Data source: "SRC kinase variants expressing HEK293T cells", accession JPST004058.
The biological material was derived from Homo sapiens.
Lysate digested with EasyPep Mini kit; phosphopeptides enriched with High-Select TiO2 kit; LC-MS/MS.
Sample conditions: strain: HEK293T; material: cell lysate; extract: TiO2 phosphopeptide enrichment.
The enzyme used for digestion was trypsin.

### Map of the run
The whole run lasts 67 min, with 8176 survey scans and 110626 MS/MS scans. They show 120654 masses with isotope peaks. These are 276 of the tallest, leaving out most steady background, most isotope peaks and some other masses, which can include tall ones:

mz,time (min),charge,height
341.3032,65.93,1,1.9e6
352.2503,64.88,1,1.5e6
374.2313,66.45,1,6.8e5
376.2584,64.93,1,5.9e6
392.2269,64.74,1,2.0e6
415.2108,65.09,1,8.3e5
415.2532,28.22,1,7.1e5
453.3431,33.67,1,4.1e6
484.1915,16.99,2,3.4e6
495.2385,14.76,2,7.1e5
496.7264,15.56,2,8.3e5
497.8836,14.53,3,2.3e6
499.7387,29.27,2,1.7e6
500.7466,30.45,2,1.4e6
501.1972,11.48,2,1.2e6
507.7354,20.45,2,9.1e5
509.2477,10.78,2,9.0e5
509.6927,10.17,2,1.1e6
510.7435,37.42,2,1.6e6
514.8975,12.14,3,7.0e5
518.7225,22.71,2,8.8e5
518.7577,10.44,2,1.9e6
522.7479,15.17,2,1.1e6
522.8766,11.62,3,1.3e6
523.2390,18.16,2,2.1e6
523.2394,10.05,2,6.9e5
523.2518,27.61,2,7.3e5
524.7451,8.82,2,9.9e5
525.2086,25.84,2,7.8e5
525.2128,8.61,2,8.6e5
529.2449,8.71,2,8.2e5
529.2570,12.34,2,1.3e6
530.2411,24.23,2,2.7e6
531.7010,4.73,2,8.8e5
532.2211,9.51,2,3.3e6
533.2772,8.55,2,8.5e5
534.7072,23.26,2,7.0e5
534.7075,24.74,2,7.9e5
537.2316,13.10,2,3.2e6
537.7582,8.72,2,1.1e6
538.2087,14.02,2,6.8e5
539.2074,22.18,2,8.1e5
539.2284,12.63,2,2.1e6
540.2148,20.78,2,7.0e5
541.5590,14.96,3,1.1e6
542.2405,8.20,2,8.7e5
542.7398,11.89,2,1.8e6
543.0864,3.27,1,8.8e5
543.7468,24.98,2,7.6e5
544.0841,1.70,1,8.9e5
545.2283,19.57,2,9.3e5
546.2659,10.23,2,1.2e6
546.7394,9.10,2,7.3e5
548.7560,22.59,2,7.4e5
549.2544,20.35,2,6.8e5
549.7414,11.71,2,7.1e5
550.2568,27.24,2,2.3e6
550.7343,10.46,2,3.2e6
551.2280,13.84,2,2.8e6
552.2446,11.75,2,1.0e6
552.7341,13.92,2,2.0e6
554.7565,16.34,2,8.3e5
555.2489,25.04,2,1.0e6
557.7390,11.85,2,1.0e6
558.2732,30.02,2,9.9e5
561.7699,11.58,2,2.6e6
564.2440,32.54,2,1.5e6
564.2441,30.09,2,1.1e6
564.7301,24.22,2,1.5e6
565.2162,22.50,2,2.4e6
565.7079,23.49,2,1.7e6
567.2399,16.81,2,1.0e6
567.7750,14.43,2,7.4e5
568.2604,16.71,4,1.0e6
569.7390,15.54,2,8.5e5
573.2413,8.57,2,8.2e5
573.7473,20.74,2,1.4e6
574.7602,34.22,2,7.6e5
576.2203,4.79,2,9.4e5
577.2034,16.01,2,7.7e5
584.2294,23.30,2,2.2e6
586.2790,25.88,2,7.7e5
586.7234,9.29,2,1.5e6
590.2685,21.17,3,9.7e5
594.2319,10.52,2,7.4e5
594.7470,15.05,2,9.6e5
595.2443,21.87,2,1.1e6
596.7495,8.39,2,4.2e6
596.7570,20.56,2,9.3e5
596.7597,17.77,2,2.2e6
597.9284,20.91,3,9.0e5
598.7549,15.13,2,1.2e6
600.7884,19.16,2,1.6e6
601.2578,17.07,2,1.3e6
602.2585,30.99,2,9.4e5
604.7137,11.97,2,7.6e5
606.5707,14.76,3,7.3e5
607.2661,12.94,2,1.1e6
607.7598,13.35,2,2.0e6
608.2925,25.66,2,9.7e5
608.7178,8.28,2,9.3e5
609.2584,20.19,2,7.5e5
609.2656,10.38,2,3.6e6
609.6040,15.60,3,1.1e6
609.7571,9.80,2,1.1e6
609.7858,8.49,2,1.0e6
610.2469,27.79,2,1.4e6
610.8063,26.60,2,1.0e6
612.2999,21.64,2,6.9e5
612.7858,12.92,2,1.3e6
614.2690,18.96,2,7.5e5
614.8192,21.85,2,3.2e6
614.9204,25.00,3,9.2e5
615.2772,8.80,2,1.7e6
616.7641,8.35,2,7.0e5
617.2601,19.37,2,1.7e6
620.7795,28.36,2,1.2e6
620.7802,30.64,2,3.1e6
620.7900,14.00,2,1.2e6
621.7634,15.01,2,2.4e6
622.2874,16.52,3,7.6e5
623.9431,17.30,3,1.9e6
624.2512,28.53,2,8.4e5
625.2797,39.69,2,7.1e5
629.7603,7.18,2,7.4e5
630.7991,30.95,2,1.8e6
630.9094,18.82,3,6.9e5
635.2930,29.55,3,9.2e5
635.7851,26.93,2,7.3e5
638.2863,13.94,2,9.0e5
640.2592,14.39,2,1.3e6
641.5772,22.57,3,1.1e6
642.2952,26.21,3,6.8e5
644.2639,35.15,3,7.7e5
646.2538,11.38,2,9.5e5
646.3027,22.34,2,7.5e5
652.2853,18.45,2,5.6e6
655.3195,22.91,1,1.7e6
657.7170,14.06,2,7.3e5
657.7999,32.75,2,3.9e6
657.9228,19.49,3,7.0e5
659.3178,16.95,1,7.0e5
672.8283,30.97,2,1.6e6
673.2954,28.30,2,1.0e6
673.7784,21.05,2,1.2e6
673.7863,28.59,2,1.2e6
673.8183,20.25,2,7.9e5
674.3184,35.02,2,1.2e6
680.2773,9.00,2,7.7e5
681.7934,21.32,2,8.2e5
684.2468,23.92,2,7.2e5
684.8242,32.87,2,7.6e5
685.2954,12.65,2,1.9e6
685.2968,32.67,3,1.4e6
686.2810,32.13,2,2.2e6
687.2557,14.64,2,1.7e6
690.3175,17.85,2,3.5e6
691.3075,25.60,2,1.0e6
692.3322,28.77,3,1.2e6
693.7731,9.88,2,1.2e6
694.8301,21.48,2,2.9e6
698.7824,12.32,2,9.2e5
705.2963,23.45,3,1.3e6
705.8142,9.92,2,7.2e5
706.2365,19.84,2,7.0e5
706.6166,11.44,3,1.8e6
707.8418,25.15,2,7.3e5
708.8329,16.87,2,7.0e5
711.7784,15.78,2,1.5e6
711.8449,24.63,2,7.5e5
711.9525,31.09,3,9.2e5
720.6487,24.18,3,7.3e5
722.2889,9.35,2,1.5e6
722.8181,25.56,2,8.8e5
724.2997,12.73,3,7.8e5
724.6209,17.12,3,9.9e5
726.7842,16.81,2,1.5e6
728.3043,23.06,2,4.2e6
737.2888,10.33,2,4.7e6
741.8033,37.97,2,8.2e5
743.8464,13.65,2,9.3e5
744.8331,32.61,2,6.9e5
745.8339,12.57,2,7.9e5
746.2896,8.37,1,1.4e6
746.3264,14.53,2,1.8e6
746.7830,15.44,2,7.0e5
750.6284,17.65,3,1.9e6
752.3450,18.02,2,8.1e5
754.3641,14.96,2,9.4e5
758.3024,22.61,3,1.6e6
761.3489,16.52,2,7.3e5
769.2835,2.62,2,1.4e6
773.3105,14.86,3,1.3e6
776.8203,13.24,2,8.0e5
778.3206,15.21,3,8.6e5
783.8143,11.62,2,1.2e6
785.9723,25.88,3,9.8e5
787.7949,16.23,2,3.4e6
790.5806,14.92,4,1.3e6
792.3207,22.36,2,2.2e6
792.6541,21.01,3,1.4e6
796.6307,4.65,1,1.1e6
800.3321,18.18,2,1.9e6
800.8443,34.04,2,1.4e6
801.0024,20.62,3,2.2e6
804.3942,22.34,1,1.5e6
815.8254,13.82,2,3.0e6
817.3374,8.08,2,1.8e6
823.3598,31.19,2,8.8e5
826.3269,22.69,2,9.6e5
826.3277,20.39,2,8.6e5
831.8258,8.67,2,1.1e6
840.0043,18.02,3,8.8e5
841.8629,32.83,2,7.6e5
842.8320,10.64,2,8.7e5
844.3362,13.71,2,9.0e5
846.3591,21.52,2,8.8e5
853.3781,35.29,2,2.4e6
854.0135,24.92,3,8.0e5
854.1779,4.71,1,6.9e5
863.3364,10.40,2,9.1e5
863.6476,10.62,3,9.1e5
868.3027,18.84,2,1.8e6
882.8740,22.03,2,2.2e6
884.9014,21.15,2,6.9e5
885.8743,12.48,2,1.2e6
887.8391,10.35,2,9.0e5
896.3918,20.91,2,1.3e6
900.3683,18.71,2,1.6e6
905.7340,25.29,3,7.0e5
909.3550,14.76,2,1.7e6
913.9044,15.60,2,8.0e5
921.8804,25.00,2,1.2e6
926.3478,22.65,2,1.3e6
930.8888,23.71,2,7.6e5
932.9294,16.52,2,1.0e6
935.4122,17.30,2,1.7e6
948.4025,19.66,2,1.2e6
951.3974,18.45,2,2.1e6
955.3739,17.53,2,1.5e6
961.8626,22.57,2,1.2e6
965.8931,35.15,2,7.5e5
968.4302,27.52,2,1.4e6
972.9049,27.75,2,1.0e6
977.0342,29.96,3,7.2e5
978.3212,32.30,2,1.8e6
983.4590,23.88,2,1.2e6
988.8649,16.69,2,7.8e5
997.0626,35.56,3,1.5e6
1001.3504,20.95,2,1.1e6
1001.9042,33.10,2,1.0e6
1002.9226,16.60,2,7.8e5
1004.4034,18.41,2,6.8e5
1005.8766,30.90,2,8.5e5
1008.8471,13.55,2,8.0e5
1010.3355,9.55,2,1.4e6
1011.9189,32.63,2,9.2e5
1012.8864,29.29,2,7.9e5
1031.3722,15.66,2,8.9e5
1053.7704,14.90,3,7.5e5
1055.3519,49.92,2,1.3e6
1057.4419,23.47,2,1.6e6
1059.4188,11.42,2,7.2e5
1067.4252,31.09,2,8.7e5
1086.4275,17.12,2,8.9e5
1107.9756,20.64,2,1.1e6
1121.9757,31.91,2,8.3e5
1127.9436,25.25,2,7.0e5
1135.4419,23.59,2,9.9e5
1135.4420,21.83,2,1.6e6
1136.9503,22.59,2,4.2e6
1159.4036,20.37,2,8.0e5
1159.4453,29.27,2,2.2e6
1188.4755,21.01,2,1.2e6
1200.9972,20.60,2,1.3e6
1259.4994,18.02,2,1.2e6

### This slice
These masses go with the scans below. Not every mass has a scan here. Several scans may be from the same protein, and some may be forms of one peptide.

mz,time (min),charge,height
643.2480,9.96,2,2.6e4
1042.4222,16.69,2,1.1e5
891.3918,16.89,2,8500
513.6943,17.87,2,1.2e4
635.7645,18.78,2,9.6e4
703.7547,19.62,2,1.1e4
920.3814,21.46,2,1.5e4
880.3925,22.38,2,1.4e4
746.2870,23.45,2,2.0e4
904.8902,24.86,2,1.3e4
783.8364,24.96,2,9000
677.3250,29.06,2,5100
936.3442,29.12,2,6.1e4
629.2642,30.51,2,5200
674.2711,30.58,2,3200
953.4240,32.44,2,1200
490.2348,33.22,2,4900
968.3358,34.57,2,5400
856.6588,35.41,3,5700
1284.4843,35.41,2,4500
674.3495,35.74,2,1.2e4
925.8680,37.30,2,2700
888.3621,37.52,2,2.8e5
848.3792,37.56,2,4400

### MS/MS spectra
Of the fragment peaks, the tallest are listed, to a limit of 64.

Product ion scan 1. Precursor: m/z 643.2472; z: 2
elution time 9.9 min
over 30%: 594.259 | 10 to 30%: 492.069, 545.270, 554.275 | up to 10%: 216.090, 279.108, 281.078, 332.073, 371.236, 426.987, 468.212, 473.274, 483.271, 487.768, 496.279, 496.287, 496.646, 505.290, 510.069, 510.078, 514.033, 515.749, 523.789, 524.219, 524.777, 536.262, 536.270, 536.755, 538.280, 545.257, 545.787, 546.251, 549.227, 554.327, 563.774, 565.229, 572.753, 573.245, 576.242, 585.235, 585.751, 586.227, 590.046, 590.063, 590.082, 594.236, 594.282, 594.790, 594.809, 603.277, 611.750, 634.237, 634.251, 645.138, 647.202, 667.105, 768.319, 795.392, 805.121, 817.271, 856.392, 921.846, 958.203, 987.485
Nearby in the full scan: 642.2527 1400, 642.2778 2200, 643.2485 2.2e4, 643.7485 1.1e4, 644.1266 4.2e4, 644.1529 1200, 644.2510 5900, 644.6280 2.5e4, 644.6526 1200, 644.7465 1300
Candidate: not identified

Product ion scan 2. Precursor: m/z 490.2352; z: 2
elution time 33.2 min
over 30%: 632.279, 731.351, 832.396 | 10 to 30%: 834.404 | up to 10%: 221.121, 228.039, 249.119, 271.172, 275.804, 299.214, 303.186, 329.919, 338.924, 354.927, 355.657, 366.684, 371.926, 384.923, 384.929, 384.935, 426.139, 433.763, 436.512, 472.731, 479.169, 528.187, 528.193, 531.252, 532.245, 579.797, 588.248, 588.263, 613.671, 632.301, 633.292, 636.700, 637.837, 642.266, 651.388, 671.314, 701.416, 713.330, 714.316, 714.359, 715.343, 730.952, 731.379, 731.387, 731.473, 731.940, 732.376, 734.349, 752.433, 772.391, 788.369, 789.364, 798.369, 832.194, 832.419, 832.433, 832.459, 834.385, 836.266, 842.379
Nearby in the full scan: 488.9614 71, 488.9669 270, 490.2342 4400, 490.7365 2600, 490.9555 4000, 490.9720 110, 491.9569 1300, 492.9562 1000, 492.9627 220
Candidate: unknown

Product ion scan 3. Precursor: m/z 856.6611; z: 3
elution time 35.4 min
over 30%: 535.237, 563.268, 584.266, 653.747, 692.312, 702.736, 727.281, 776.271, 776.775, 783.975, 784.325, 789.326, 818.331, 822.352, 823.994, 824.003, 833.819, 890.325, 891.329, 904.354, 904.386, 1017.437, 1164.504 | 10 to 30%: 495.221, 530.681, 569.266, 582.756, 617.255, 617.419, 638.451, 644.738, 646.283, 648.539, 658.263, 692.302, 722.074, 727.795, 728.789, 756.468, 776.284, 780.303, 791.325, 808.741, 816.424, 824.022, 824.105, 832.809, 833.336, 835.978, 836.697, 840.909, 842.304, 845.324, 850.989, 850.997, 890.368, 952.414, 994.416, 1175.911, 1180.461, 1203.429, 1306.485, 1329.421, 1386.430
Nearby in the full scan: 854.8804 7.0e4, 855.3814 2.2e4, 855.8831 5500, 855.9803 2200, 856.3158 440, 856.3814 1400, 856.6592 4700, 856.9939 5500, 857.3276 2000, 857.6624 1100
Candidate: SKDDDDIDLFGS(+79.97)DDEEESEEAK 90%
Protein: Elongation factor 1-beta (EEF1B2, P24534)
Assignments:
- 563.27: y(5)
- 582.76: b(10)²⁺
- 653.75: y(12)-H3PO4²⁺
- 692.31: y(6)
- 702.74: y(12)²⁺
- 727.28: y(13)-H3PO4²⁺
- 776.27: y(13)²⁺
- 776.78: y(13)²⁺ iso1
- 789.33: b(7)
- 824.00: parent-H3PO4³⁺
- 832.81: y(14)²⁺
- 850.99: parent-NH3³⁺
- 890.33: y(15)²⁺
- 904.35: b(8)
- 1017.44: b(9)
- 1164.50: b(10)
- 1175.91: b(20)²⁺
- 1180.46: y(10)
- 1306.49: y(12)-H3PO4
- 1329.42: y(11)-H2O

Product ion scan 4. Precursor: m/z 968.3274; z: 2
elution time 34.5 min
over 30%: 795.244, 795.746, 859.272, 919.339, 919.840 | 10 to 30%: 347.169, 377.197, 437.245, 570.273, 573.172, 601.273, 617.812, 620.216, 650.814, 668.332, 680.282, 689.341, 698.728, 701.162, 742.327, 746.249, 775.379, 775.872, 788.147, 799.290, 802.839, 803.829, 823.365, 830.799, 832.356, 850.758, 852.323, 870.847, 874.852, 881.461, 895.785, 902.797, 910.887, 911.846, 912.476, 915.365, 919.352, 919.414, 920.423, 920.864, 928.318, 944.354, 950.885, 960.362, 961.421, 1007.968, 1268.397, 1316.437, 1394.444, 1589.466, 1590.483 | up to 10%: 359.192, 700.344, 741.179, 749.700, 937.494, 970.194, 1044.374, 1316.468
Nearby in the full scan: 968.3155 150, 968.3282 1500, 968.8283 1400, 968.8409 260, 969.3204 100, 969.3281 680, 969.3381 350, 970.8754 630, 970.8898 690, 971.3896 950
Candidate: FAQPGS(+79.97)FEY(+79.97)EY(+79.97)AMR 98%
Protein: Non-POU domain-containing octamer-binding protein (NONO, Q15233)
Assignments:
- 347.17: b(3)
- 377.20: y(3)
- 570.27: b(6)-H3PO4
- 620.22: y(4)
- 746.25: y(11)-H3PO4²⁺
- 795.24: y(11)²⁺
- 795.75: y(11)²⁺ iso1
- 850.76: y(12)-NH3²⁺
- 859.27: y(12)²⁺
- 919.34: parent-H3PO4²⁺
- 919.84: parent-H3PO4²⁺ iso1
- 944.35: b(8)
- 1268.40: y(8)
- 1316.44: b(10)
- 1394.44: y(10)-H3PO4
- 1589.47: y(11)

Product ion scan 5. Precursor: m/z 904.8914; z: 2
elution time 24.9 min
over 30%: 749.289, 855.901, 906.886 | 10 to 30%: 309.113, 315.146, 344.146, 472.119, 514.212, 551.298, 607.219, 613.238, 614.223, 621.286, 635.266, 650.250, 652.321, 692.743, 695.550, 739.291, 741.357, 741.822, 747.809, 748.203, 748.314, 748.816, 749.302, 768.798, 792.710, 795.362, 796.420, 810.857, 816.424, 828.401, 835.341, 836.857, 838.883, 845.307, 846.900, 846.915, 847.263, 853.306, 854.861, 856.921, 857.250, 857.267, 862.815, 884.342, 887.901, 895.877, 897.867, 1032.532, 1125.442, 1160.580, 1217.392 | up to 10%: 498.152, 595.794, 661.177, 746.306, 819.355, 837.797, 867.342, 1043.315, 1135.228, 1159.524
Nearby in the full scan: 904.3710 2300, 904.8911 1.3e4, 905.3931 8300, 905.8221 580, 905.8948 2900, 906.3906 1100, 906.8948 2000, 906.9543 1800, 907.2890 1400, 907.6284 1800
Candidate: NSLPAS(+79.97)PAHQLSSS(+79.97)PR 35%; NSLPAS(+79.97)PAHQLS(+79.97)SSPR 10%; NSLPAS(+79.97)PAHQLSS(+79.97)SPR 10%
The peaks do not settle the modification site.
Protein: Histone-lysine N-methyltransferase, H3 lysine-79 specific (DOT1L, Q8TEK3), if the peptide is right
Assignments for the leading candidate:
- 613.24: y(5)
- 650.25: b(6)
- 739.29: y(13)-NH3²⁺
- 747.81: y(13)²⁺
- 748.31: y(13)²⁺ iso1
- 748.82: y(13)²⁺ iso2
- 795.36: y(14)-H2O²⁺
- 855.90: parent-H3PO4²⁺
- 895.88: parent-H2O²⁺
- 1159.52: y(10)

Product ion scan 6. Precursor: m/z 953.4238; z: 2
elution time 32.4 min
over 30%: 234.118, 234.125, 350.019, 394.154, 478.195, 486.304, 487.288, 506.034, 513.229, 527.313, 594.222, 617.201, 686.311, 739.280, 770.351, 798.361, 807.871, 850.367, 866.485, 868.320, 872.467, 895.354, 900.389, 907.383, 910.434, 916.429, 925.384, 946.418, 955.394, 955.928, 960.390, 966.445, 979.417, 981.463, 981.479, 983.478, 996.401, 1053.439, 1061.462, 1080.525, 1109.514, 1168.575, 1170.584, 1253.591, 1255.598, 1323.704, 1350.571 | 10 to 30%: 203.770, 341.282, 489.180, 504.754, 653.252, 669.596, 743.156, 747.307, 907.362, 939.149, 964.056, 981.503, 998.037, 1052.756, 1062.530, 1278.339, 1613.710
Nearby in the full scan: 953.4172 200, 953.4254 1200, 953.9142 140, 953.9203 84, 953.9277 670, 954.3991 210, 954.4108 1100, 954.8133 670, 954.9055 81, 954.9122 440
Candidate: YETEESSVAGLSS(+79.97)PELK 70%; YETEESSVAGLS(+79.97)SPELK 20%
The peaks do not settle the modification site.
Protein: Protein FAM135A (FAM135A, Q9P2D6)
Assignments for the leading candidate:
- 394.15: b(3)
- 489.18: int. ETEE
- 739.28: b(6)
- 798.36: y(15)-H2O²⁺
- 907.36: b(8)-H2O
- 910.43: y(8)
- 925.38: b(8)
- 981.46: y(9)
- 996.40: b(9)
- 1053.44: b(10)
- 1062.53: y(10)-H2O
- 1080.53: y(10)
- 1613.71: y(15)

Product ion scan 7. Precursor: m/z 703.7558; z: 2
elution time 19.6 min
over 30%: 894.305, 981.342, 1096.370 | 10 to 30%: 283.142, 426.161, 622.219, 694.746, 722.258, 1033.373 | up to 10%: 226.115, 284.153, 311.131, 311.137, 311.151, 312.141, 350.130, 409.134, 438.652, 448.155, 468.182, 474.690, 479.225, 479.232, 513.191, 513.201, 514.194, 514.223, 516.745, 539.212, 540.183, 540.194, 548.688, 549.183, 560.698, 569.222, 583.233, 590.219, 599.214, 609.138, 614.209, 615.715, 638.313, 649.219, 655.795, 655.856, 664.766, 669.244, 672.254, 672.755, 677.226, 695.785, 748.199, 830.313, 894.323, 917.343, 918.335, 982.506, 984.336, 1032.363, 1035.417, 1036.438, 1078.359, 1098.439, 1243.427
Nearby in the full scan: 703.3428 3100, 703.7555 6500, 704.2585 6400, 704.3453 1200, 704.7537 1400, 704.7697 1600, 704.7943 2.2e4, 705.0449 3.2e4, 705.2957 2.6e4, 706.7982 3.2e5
Candidate: YFDSGDY(+79.97)NM(+15.99)AK 99%
Protein: Alpha-endosulfine (ENSA, O43768) (or a close relative)
Assignments:
- 283.14: a(2)
- 311.14: b(2)
- 426.16: b(3)
- 438.65: y(7)-H2O²⁺
- 479.23: y(4)
- 513.20: b(4)
- 540.18: y(9)-NH3²⁺
- 548.69: y(9)²⁺
- 590.22: y(10)-CH4SO²⁺
- 622.22: y(10)²⁺
- 694.75: parent-H2O²⁺
- 722.26: y(5)
- 894.31: y(7)
- 917.34: y(8)-CH4SO
- 981.34: y(8)
- 1032.36: y(9)-CH4SO
- 1078.36: y(9)-H2O
- 1096.37: y(9)
- 1243.43: y(10)

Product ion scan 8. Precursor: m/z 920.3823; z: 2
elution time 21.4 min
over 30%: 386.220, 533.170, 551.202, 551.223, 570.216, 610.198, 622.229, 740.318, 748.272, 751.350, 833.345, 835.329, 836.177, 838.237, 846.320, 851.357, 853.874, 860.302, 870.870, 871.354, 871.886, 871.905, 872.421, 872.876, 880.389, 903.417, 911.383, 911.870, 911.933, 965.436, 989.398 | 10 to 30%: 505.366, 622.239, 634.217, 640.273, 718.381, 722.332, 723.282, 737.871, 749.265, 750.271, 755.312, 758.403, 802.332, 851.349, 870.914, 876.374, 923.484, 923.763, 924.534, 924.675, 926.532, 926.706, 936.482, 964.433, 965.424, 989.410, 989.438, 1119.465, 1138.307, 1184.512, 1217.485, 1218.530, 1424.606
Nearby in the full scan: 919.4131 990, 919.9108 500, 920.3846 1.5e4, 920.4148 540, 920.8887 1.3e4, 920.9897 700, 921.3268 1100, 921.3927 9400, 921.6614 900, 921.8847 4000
Candidate: LGHY(+79.97)ATQLQNTY(+79.97)DR 99%
Protein: Signal transducer and activator of transcription 5B (STAT5B, P51692)
Assignments:
- 533.17: y(3)
- 551.20: b(4)
- 622.24: b(5)
- 634.22: y(4)
- 723.28: b(6)
- 748.27: y(5)
- 833.35: b(7)-H2O
- 835.33: y(12)²⁺
- 851.35: b(7)
- 911.38: parent-H2O²⁺
- 911.87: parent-NH3²⁺
- 964.43: b(8)
- 989.41: y(7)
- 1218.53: y(9)

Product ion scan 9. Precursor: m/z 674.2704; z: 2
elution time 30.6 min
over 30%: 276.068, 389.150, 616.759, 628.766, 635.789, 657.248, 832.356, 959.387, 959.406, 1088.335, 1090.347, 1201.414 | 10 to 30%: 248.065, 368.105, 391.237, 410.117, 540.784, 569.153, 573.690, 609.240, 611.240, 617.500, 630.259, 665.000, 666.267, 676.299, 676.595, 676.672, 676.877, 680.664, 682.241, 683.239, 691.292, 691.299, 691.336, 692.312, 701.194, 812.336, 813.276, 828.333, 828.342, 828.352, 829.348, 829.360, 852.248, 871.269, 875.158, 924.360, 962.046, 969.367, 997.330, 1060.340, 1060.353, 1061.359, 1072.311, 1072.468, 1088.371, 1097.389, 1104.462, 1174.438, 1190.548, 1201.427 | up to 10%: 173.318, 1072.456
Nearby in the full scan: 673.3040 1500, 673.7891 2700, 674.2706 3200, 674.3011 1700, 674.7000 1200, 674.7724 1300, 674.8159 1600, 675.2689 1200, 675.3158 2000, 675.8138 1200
Candidate: DC(+57.02)IMHGY(+79.97)MLK 99%
Protein: G protein-coupled receptor kinase 3 (GRK3, P35626)
Assignments:
- 248.07: a(2)
- 276.07: b(2)
- 389.15: b(3)
- 391.24: y(3)
- 616.76: y(9)²⁺
- 657.25: b(5)
- 691.29: y(5)
- 828.35: y(6)
- 829.35: y(6) iso1
- 959.39: y(7)
- 1060.35: a(8)
- 1061.36: a(8) iso1
- 1072.47: y(8)
- 1088.34: b(8)
- 1201.43: b(9)

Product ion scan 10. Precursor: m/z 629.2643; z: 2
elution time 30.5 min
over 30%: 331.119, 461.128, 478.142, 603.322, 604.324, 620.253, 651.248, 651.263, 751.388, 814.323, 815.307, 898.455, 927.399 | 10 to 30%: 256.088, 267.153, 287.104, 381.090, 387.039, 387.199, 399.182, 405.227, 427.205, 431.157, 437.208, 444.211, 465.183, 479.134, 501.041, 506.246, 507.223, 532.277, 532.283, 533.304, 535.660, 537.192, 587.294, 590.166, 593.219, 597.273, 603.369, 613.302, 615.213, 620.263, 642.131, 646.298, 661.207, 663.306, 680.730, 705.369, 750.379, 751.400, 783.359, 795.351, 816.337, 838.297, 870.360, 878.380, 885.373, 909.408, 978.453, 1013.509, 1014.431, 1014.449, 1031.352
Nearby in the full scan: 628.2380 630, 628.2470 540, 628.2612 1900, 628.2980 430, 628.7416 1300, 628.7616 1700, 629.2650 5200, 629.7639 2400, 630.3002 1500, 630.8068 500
Candidate: GGESIYGGY(+79.97)FK 90%
Protein: NK-tumor recognition protein (NKTR, P30414)
Assignments:
- 331.12: b(4)
- 444.21: b(5)
- 620.25: parent-H2O²⁺
- 651.25: y(5)
- 814.32: y(6)
- 927.40: y(7)
- 1014.43: y(8)

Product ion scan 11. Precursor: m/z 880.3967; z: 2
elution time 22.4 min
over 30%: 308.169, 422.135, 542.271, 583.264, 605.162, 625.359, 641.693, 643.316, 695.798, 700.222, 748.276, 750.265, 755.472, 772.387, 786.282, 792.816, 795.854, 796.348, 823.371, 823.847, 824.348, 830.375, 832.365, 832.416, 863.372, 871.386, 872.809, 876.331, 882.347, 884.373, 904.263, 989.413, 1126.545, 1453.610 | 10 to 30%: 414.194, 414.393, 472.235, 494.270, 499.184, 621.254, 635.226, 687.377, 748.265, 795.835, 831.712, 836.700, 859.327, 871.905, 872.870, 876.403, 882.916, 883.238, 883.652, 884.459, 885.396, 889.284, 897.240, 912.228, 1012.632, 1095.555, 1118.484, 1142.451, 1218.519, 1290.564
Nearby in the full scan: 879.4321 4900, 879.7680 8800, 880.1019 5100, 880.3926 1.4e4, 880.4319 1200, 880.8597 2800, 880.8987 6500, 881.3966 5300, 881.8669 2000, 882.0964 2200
Against scan 8, the neutral mass is about 79.97 Da lighter. Shared peaks include that scan's y(5), y(7) and y(9). Shifted by that mass: scan 8's b(5) to 542.27, b(6) to 643.32, b(8) to 884.46.
Candidate: LGHYATQLQNTY(+79.97)DR 99%
Protein: Signal transducer and activator of transcription 5B (STAT5B, P51692)
Assignments:
- 308.17: b(3)
- 542.27: b(5)
- 643.32: b(6)
- 748.27: y(5)
- 823.85: y(13)²⁺
- 824.35: y(13)²⁺ iso1
- 871.39: parent-H2O²⁺
- 876.33: y(6)
- 884.46: b(8)
- 989.41: y(7)
- 1126.55: b(10)
- 1218.52: y(9)
- 1453.61: b(12)-NH3

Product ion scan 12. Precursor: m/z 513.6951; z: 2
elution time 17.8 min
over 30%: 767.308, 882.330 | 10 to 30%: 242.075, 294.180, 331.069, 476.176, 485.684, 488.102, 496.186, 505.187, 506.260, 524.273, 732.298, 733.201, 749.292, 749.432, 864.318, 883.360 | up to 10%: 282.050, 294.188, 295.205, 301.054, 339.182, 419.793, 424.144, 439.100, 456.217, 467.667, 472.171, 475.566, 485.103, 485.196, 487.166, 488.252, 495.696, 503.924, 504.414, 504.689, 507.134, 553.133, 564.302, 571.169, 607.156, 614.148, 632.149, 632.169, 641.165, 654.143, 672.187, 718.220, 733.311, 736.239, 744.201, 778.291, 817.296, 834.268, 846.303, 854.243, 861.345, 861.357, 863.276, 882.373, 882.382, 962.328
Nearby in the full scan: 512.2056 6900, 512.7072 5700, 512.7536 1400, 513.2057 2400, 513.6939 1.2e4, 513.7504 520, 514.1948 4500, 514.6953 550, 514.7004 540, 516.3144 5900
Candidate: GSDY(+79.97)ETFK 99%
Protein: All-trans-retinol 13,14-reductase (RETSAT, Q6NUM9)
Assignments:
- 242.08: b(3)-H2O
- 294.18: y(2)
- 476.18: y(7)-H2O²⁺
- 485.10: b(4)-H2O
- 504.69: parent-H2O²⁺
- 505.19: parent-NH3²⁺
- 506.26: y(4)-H2O
- 524.27: y(4)
- 614.15: b(5)-H2O
- 632.17: b(5)
- 733.20: b(6)
- 749.29: y(5)-H2O
- 767.31: y(5)
- 864.32: y(6)-H2O
- 882.33: y(6)

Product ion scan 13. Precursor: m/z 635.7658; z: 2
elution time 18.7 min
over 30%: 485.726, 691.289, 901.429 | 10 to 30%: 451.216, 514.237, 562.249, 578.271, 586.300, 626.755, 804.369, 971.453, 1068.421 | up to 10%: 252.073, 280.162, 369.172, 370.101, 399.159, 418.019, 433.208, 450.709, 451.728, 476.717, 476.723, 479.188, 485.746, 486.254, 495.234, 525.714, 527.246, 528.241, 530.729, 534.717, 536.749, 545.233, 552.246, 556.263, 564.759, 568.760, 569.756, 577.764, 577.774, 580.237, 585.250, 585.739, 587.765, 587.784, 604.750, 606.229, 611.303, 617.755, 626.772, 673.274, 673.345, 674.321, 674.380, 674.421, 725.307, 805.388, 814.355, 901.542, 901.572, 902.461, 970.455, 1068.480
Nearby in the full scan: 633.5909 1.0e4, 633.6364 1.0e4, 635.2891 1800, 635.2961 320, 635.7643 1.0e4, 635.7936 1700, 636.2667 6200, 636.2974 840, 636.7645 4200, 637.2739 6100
Candidate: TTS(+79.97)PLEEEER 99%
Protein: Apoptotic chromatin condensation inducer in the nucleus (ACIN1, Q9UKV3)
Assignments:
- 369.17: b(4)-H3PO4
- 370.10: b(3)
- 433.21: y(3)
- 451.22: y(7)²⁺
- 479.19: int. TS(+79.97)PL
- 485.73: y(8)-H3PO4²⁺
- 525.71: y(8)-H2O²⁺
- 534.72: y(8)²⁺
- 552.25: a(5)
- 562.25: y(4)
- 580.24: b(5)
- 585.25: y(9)²⁺
- 611.30: b(6)-H3PO4
- 626.76: parent-H2O²⁺
- 673.27: y(5)-H2O
- 691.29: y(5)
- 804.37: y(6)
- 901.43: y(7)
- 970.46: y(8)-H3PO4
- 1068.42: y(8)

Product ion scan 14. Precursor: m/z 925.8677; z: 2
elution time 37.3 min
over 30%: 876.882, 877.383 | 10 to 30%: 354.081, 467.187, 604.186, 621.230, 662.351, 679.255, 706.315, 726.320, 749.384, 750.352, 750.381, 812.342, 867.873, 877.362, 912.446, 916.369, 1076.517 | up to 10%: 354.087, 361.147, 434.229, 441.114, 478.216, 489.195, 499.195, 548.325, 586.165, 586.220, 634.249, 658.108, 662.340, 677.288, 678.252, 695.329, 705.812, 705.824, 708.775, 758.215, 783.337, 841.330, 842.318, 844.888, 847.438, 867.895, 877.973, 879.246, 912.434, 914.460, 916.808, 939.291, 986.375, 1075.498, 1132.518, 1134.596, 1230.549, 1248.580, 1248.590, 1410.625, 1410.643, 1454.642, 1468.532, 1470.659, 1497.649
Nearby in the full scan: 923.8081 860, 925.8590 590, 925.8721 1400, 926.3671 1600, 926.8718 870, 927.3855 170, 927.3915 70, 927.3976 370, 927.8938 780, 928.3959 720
Candidate: S(+79.97)WSYN(+0.98)GYYSDLSTAR 85%
Protein: NK-tumor recognition protein (NKTR, P30414)
Assignments:
- 354.09: b(2)
- 434.23: y(4)
- 441.11: b(3)
- 586.17: b(4)-H2O
- 604.19: b(4)
- 621.23: b(5)-H3PO4
- 662.35: y(6)
- 678.25: b(6)-H3PO4
- 705.81: y(12)²⁺
- 749.38: y(7)
- 758.22: b(6)-H2O
- 841.33: b(7)-H3PO4
- 876.88: parent-H3PO4²⁺
- 877.38: parent-H3PO4²⁺ iso1
- 912.45: y(8)
- 939.29: b(7)
- 1075.50: y(9)
- 1132.52: y(10)
- 1230.55: y(11)-NH3
- 1410.63: y(12)
- 1497.65: y(13)

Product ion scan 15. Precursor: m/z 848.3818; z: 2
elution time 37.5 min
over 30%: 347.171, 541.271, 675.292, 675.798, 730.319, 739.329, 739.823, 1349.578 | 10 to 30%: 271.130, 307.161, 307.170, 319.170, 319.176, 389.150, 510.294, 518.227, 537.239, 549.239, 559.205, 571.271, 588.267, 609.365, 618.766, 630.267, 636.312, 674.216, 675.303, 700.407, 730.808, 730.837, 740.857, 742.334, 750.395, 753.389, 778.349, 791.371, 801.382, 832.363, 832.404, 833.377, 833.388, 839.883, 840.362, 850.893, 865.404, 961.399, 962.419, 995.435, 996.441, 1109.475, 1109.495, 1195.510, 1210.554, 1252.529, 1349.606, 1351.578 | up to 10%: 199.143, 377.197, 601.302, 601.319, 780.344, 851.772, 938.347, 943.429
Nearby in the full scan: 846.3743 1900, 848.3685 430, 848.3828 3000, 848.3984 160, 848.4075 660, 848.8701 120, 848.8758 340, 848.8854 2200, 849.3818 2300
Relative to scan 4, this peptide measures about 239.89 Da lighter. Recurring here: scan 4's b(3) and y(3). Moved by the same mass, divided by the ion's charge: that scan's y(11) to 1349.58, y(11)²⁺ to 675.29, y(12)²⁺ to 739.33.
Candidate: FAQPGSFEYEYAMR 99%
Protein: Non-POU domain-containing octamer-binding protein (NONO, Q15233)
Assignments:
- 319.18: a(3)
- 347.17: b(3)
- 377.20: y(3)
- 518.23: int. PGSFE
- 588.27: b(6)
- 675.29: y(11)²⁺
- 730.32: y(12)-H2O²⁺
- 730.81: y(12)-NH3²⁺
- 739.33: y(12)²⁺
- 832.36: y(6)
- 961.40: y(7)
- 1195.51: y(9)
- 1252.53: y(10)
- 1349.58: y(11)

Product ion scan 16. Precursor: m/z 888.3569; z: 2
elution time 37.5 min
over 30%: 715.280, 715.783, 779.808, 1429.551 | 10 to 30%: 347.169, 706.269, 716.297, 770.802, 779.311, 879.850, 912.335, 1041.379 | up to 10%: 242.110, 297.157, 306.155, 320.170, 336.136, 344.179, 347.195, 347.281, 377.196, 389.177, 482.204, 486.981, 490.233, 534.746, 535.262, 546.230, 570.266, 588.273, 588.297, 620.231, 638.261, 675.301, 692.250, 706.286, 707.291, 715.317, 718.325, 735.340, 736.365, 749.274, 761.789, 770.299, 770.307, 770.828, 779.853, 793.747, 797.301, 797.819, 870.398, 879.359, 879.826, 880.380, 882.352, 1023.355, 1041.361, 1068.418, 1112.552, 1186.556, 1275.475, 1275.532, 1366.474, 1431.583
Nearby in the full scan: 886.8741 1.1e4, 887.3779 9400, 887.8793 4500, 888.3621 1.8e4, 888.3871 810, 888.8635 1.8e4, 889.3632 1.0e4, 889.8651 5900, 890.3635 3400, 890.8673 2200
Relative to scan 4, the neutral mass is about 159.94 Da lighter. Shared peaks include scan 4's b(3), y(3) and y(4). Shifted by that mass, divided by the ion's charge: that scan's y(11) to 1429.55, y(11)²⁺ to 715.28, y(12)²⁺ to 779.31.
Candidate: FAQPGSFEYEY(+79.97)AMR 98%
Protein: Non-POU domain-containing octamer-binding protein (NONO, Q15233)
Assignments:
- 297.16: int. AQP
- 306.16: y(2)
- 347.17: b(3)
- 377.20: y(3)
- 570.27: b(6)-H2O
- 588.27: b(6)
- 620.23: y(4)
- 706.27: y(11)-H2O²⁺
- 715.28: y(11)²⁺
- 715.78: y(11)²⁺ iso1
- 718.33: b(7)-NH3
- 735.34: b(7)
- 749.27: y(5)
- 770.30: y(12)-H2O²⁺
- 770.80: y(12)-NH3²⁺
- 779.31: y(12)²⁺
- 779.81: y(12)²⁺ iso1
- 879.36: parent-H2O²⁺
- 879.85: parent-NH3²⁺
- 912.34: y(6)
- 1023.36: y(7)-H2O
- 1041.38: y(7)
- 1275.48: y(9)
- 1429.55: y(11)

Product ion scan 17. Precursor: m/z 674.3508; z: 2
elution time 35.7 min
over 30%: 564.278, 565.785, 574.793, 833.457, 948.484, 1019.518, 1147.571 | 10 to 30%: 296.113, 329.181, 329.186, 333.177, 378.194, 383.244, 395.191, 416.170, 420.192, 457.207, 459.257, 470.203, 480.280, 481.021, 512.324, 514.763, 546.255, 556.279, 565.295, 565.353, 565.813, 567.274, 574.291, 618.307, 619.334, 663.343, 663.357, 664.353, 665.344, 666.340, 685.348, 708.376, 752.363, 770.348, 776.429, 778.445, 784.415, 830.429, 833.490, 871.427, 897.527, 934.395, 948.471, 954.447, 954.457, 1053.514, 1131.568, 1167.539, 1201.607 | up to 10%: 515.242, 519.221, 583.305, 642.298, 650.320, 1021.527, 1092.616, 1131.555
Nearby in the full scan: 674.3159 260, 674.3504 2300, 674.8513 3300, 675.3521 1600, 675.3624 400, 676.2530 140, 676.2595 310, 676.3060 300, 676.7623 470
Candidate: SIQADGLVWGSSK 99%
Protein: Elongation factor 1-beta (EEF1B2, P24534)
Assignments:
- 329.18: b(3)
- 378.19: y(4)
- 515.24: b(5)
- 564.28: y(5)
- 565.30: y(11)-H2O²⁺
- 565.79: y(11)-NH3²⁺
- 574.29: y(11)²⁺
- 663.34: y(6)
- 665.34: parent-H2O²⁺
- 685.35: b(7)
- 776.43: y(7)
- 784.42: b(8)
- 833.46: y(8)
- 948.48: y(9)
- 1019.52: y(10)
- 1147.57: y(11)
- 1201.61: b(12)

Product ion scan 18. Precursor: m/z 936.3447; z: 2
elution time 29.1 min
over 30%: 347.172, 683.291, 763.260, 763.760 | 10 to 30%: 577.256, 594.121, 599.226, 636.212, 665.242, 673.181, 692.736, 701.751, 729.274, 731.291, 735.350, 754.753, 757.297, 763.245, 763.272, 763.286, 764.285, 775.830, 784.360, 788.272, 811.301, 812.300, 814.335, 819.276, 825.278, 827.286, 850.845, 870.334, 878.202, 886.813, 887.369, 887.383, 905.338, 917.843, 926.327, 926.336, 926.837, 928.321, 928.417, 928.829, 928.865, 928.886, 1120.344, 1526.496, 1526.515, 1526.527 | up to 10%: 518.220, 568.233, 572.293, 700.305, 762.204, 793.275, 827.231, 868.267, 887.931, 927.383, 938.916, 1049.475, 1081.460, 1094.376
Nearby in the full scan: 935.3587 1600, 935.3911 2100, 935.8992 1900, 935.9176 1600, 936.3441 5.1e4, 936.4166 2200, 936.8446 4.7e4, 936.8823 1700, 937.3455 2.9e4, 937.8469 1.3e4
Against scan 4, the neutral mass is about 63.97 Da lighter. The peaks in common include scan 4's b(3). Shifted by that mass, divided by the ion's charge: scan 4's y(11)²⁺ to 763.26, y(12)²⁺ to 827.29.
Candidate: FAQPGS(+79.97)FEYEY(+79.97)AM(+15.99)R 75%; FAQPGS(+79.97)FEY(+79.97)EYAM(+15.99)R 5%; FAQPGSFEY(+79.97)EY(+79.97)AM(+15.99)R 5%
The peaks do not settle the modification site.
Protein: Non-POU domain-containing octamer-binding protein (NONO, Q15233)
Assignments for the leading candidate:
- 347.17: b(3)
- 636.21: y(4)
- 754.75: y(11)-NH3²⁺
- 763.26: y(11)²⁺
- 763.76: y(11)²⁺ iso1
- 827.29: y(12)²⁺
- 887.37: parent-H3PO4²⁺
- 926.34: b(8)-H2O
- 928.32: y(6)

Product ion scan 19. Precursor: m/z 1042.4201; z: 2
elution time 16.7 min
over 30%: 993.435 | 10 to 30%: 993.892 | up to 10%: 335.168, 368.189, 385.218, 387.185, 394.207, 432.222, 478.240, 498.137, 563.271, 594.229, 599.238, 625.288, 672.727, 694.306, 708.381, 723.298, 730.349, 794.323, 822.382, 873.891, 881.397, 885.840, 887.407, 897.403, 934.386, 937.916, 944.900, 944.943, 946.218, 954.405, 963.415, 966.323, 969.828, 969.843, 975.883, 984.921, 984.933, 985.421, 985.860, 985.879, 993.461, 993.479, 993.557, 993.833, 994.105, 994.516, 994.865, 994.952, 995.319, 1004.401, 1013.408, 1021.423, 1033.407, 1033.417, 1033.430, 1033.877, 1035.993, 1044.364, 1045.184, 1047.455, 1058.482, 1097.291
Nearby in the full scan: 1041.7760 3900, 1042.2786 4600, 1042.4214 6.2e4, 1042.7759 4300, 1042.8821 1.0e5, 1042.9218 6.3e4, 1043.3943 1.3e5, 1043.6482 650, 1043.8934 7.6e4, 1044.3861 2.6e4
Candidate: (+42.01)-S(+79.97)QKQEEENPAEETGEEK 90%
Protein: Alpha-endosulfine (ENSA, O43768)
Assignments:
- 368.19: b(3)-H3PO4
- 385.22: int. QKQ
- 387.19: y(3)-H2O
- 563.27: y(5)
- 594.23: b(4)
- 625.29: b(5)-H3PO4
- 873.89: y(15)²⁺
- 937.92: y(16)²⁺
- 993.44: parent-H3PO4²⁺
- 1033.42: parent-H2O²⁺

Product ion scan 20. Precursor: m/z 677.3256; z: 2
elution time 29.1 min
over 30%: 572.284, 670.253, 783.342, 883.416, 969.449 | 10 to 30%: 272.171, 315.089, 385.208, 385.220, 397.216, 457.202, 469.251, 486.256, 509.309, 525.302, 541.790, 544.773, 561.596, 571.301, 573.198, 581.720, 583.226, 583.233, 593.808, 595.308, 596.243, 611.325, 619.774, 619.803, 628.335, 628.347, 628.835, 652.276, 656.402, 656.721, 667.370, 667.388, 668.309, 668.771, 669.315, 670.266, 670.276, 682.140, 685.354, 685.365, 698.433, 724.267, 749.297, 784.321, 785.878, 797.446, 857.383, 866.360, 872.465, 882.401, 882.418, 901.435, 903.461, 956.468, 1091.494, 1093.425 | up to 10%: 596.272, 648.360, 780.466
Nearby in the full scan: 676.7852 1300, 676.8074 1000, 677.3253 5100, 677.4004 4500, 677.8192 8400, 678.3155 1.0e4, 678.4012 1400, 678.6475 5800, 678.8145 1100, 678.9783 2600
Candidate: VGEVSVLSSGS(+79.97)PR 90%; VGEVSVLSS(+79.97)GSPR 5%
The peaks do not settle the modification site.
Protein: Histone-lysine N-methyltransferase 2D (KMT2D, O14686)
Assignments for the leading candidate:
- 272.17: y(2)
- 385.21: b(4)
- 571.30: b(6)
- 572.28: y(6)-H3PO4
- 583.23: y(5)
- 628.34: parent-H3PO4²⁺
- 628.84: parent-H3PO4²⁺ iso1
- 668.31: parent-H2O²⁺
- 670.25: y(6)
- 685.37: y(7)-H3PO4
- 783.34: y(7)
- 882.40: y(8)
- 969.45: y(9)

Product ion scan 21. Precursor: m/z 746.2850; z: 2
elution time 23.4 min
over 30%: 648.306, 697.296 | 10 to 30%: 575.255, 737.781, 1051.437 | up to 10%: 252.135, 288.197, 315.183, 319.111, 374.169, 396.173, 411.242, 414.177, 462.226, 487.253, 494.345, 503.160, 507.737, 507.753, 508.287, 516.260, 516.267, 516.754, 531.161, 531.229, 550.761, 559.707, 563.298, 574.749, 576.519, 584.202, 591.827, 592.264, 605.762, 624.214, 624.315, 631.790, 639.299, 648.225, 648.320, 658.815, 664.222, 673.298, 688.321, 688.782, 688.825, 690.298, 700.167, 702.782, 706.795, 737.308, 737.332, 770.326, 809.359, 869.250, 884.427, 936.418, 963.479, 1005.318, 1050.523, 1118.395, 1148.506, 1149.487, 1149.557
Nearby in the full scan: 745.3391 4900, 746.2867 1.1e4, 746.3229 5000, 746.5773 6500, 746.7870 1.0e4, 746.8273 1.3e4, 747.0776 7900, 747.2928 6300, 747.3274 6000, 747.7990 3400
Candidate: LMELHGEGS(+79.97)SS(+79.97)GK 35%; LMELHGEGS(+79.97)S(+79.97)SGK 35%; LMELHGEGSS(+79.97)S(+79.97)GK 25%
The peaks do not settle the modification site.
Protein: Small ribosomal subunit protein eS1 (RPS3A, P61247)
Assignments for the leading candidate:
- 374.17: b(3)
- 487.25: b(4)
- 503.16: y(9)²⁺
- 559.71: y(10)²⁺
- 584.20: y(6)-H3PO4
- 624.21: y(11)²⁺
- 624.32: b(5)
- 664.22: b(12)-H2O²⁺
- 697.30: parent-H3PO4²⁺
- 737.78: parent-NH3²⁺
- 936.42: b(9)-H3PO4
- 1005.32: y(9)
- 1118.40: y(10)

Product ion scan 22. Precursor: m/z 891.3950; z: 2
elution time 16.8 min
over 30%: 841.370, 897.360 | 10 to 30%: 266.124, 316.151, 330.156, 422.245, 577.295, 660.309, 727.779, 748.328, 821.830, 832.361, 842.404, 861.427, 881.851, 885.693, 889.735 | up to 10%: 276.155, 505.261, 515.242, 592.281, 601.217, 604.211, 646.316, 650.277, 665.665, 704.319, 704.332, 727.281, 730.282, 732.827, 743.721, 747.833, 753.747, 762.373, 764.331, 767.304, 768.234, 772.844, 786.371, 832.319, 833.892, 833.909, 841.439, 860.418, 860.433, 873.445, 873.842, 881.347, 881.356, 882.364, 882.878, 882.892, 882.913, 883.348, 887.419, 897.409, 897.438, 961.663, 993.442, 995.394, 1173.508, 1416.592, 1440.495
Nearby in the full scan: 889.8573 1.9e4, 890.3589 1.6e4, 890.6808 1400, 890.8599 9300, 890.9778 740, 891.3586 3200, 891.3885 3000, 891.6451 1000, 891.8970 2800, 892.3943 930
Candidate: SEASSS(+79.97)PPVVTSSSHSR 60%; SEASS(+79.97)SPPVVTSSSHSR 25%
The peaks do not settle the modification site.
Protein: Transcription factor SOX-2 (SOX2, P48431)
Assignments for the leading candidate:
- 577.30: y(11)²⁺
- 660.31: y(6)
- 704.32: y(13)²⁺
- 747.83: y(14)²⁺
- 842.40: parent-H3PO4²⁺
- 860.42: y(8)
- 882.88: parent-NH3²⁺

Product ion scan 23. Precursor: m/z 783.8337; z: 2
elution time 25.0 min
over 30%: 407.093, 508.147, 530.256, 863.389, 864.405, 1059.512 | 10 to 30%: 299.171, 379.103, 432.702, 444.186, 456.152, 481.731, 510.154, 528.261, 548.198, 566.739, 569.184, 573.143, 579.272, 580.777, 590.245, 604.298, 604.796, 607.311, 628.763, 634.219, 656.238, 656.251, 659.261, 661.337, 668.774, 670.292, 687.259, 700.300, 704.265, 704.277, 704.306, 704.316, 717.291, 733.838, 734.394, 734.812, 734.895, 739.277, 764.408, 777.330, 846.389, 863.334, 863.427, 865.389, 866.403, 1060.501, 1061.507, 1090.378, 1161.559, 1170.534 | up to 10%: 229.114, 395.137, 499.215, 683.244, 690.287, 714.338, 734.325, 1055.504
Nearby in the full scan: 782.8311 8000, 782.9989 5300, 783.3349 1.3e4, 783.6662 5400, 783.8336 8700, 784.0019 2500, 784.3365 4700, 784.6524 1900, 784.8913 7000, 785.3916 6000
Candidate: Y(+79.97)YTPVPC(+57.02)ESATAK 55%; YY(+79.97)TPVPC(+57.02)ESATAK 35%
The peaks do not settle the modification site.
Protein: Signal transducer and activator of transcription 5B (STAT5B, P51692)
Assignments for the leading candidate:
- 379.10: a(2)
- 407.09: b(2)
- 481.73: y(9)²⁺
- 508.15: b(3)
- 530.26: y(10)²⁺
- 580.78: y(11)²⁺
- 704.27: b(5)
- 863.39: y(8)
- 1059.51: y(10)
- 1090.38: b(8)

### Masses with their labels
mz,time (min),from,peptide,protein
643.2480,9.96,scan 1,no label,-
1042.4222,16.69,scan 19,(+42.01)-S(+79.97)QKQEEENPAEETGEEK,ENSA
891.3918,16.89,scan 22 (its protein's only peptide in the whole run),SEASSS(+79.97)PPVVTSSSHSR (site uncertain),SOX2 (rests on one peptide)
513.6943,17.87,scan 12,GSDY(+79.97)ETFK,RETSAT
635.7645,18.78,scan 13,TTS(+79.97)PLEEEER,ACIN1
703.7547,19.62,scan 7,YFDSGDY(+79.97)NM(+15.99)AK,ENSA (or a close relative)
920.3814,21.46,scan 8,LGHY(+79.97)ATQLQNTY(+79.97)DR,STAT5B
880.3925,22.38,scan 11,LGHYATQLQNTY(+79.97)DR,STAT5B
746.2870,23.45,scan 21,LMELHGEGS(+79.97)SS(+79.97)GK (site uncertain),RPS3A
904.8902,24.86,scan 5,NSLPAS(+79.97)PAHQLSSS(+79.97)PR (only a guess),"DOT1L, if the peptide is right"
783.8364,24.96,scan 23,Y(+79.97)YTPVPC(+57.02)ESATAK (site uncertain),STAT5B
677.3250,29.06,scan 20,VGEVSVLSSGS(+79.97)PR (site uncertain),KMT2D
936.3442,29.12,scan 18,FAQPGS(+79.97)FEYEY(+79.97)AM(+15.99)R (site uncertain),NONO
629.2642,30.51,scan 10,GGESIYGGY(+79.97)FK,NKTR
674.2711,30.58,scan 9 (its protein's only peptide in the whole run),DC(+57.02)IMHGY(+79.97)MLK,GRK3 (rests on one peptide)
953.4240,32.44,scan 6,YETEESSVAGLSS(+79.97)PELK (site uncertain),FAM135A
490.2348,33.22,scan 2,no label,-
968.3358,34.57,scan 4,FAQPGS(+79.97)FEY(+79.97)EY(+79.97)AMR,NONO
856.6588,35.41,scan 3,SKDDDDIDLFGS(+79.97)DDEEESEEAK,EEF1B2
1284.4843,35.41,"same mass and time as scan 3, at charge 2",SKDDDDIDLFGS(+79.97)DDEEESEEAK,EEF1B2
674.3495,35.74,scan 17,SIQADGLVWGSSK,EEF1B2
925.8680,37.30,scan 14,S(+79.97)WSYN(+0.98)GYYSDLSTAR,NKTR
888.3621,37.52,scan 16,FAQPGSFEYEY(+79.97)AMR,NONO
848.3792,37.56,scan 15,FAQPGSFEYEYAMR,NONO

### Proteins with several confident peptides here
- Scans 3 and 17: 2 peptides of Elongation factor 1-beta (EEF1B2, P24534). These scans cover residues 95-116 and 164-176 of its 225 residues.
- Scans 7 and 19: 2 peptides of Alpha-endosulfine (ENSA, O43768). These scans cover residues 2-18 and 64-74 of its 121 residues. 1 of the peptides could also come from a close relative.
- Scans 8, 11 and 23: 2 peptides of Signal transducer and activator of transcription 5B (STAT5B, P51692). These scans cover residues 87-100 and 682-694 of its 787 residues.
- Scans 10 and 14: 2 peptides of NK-tumor recognition protein (NKTR, P30414). These scans cover residues 85-95 and 408-422 of its 1462 residues.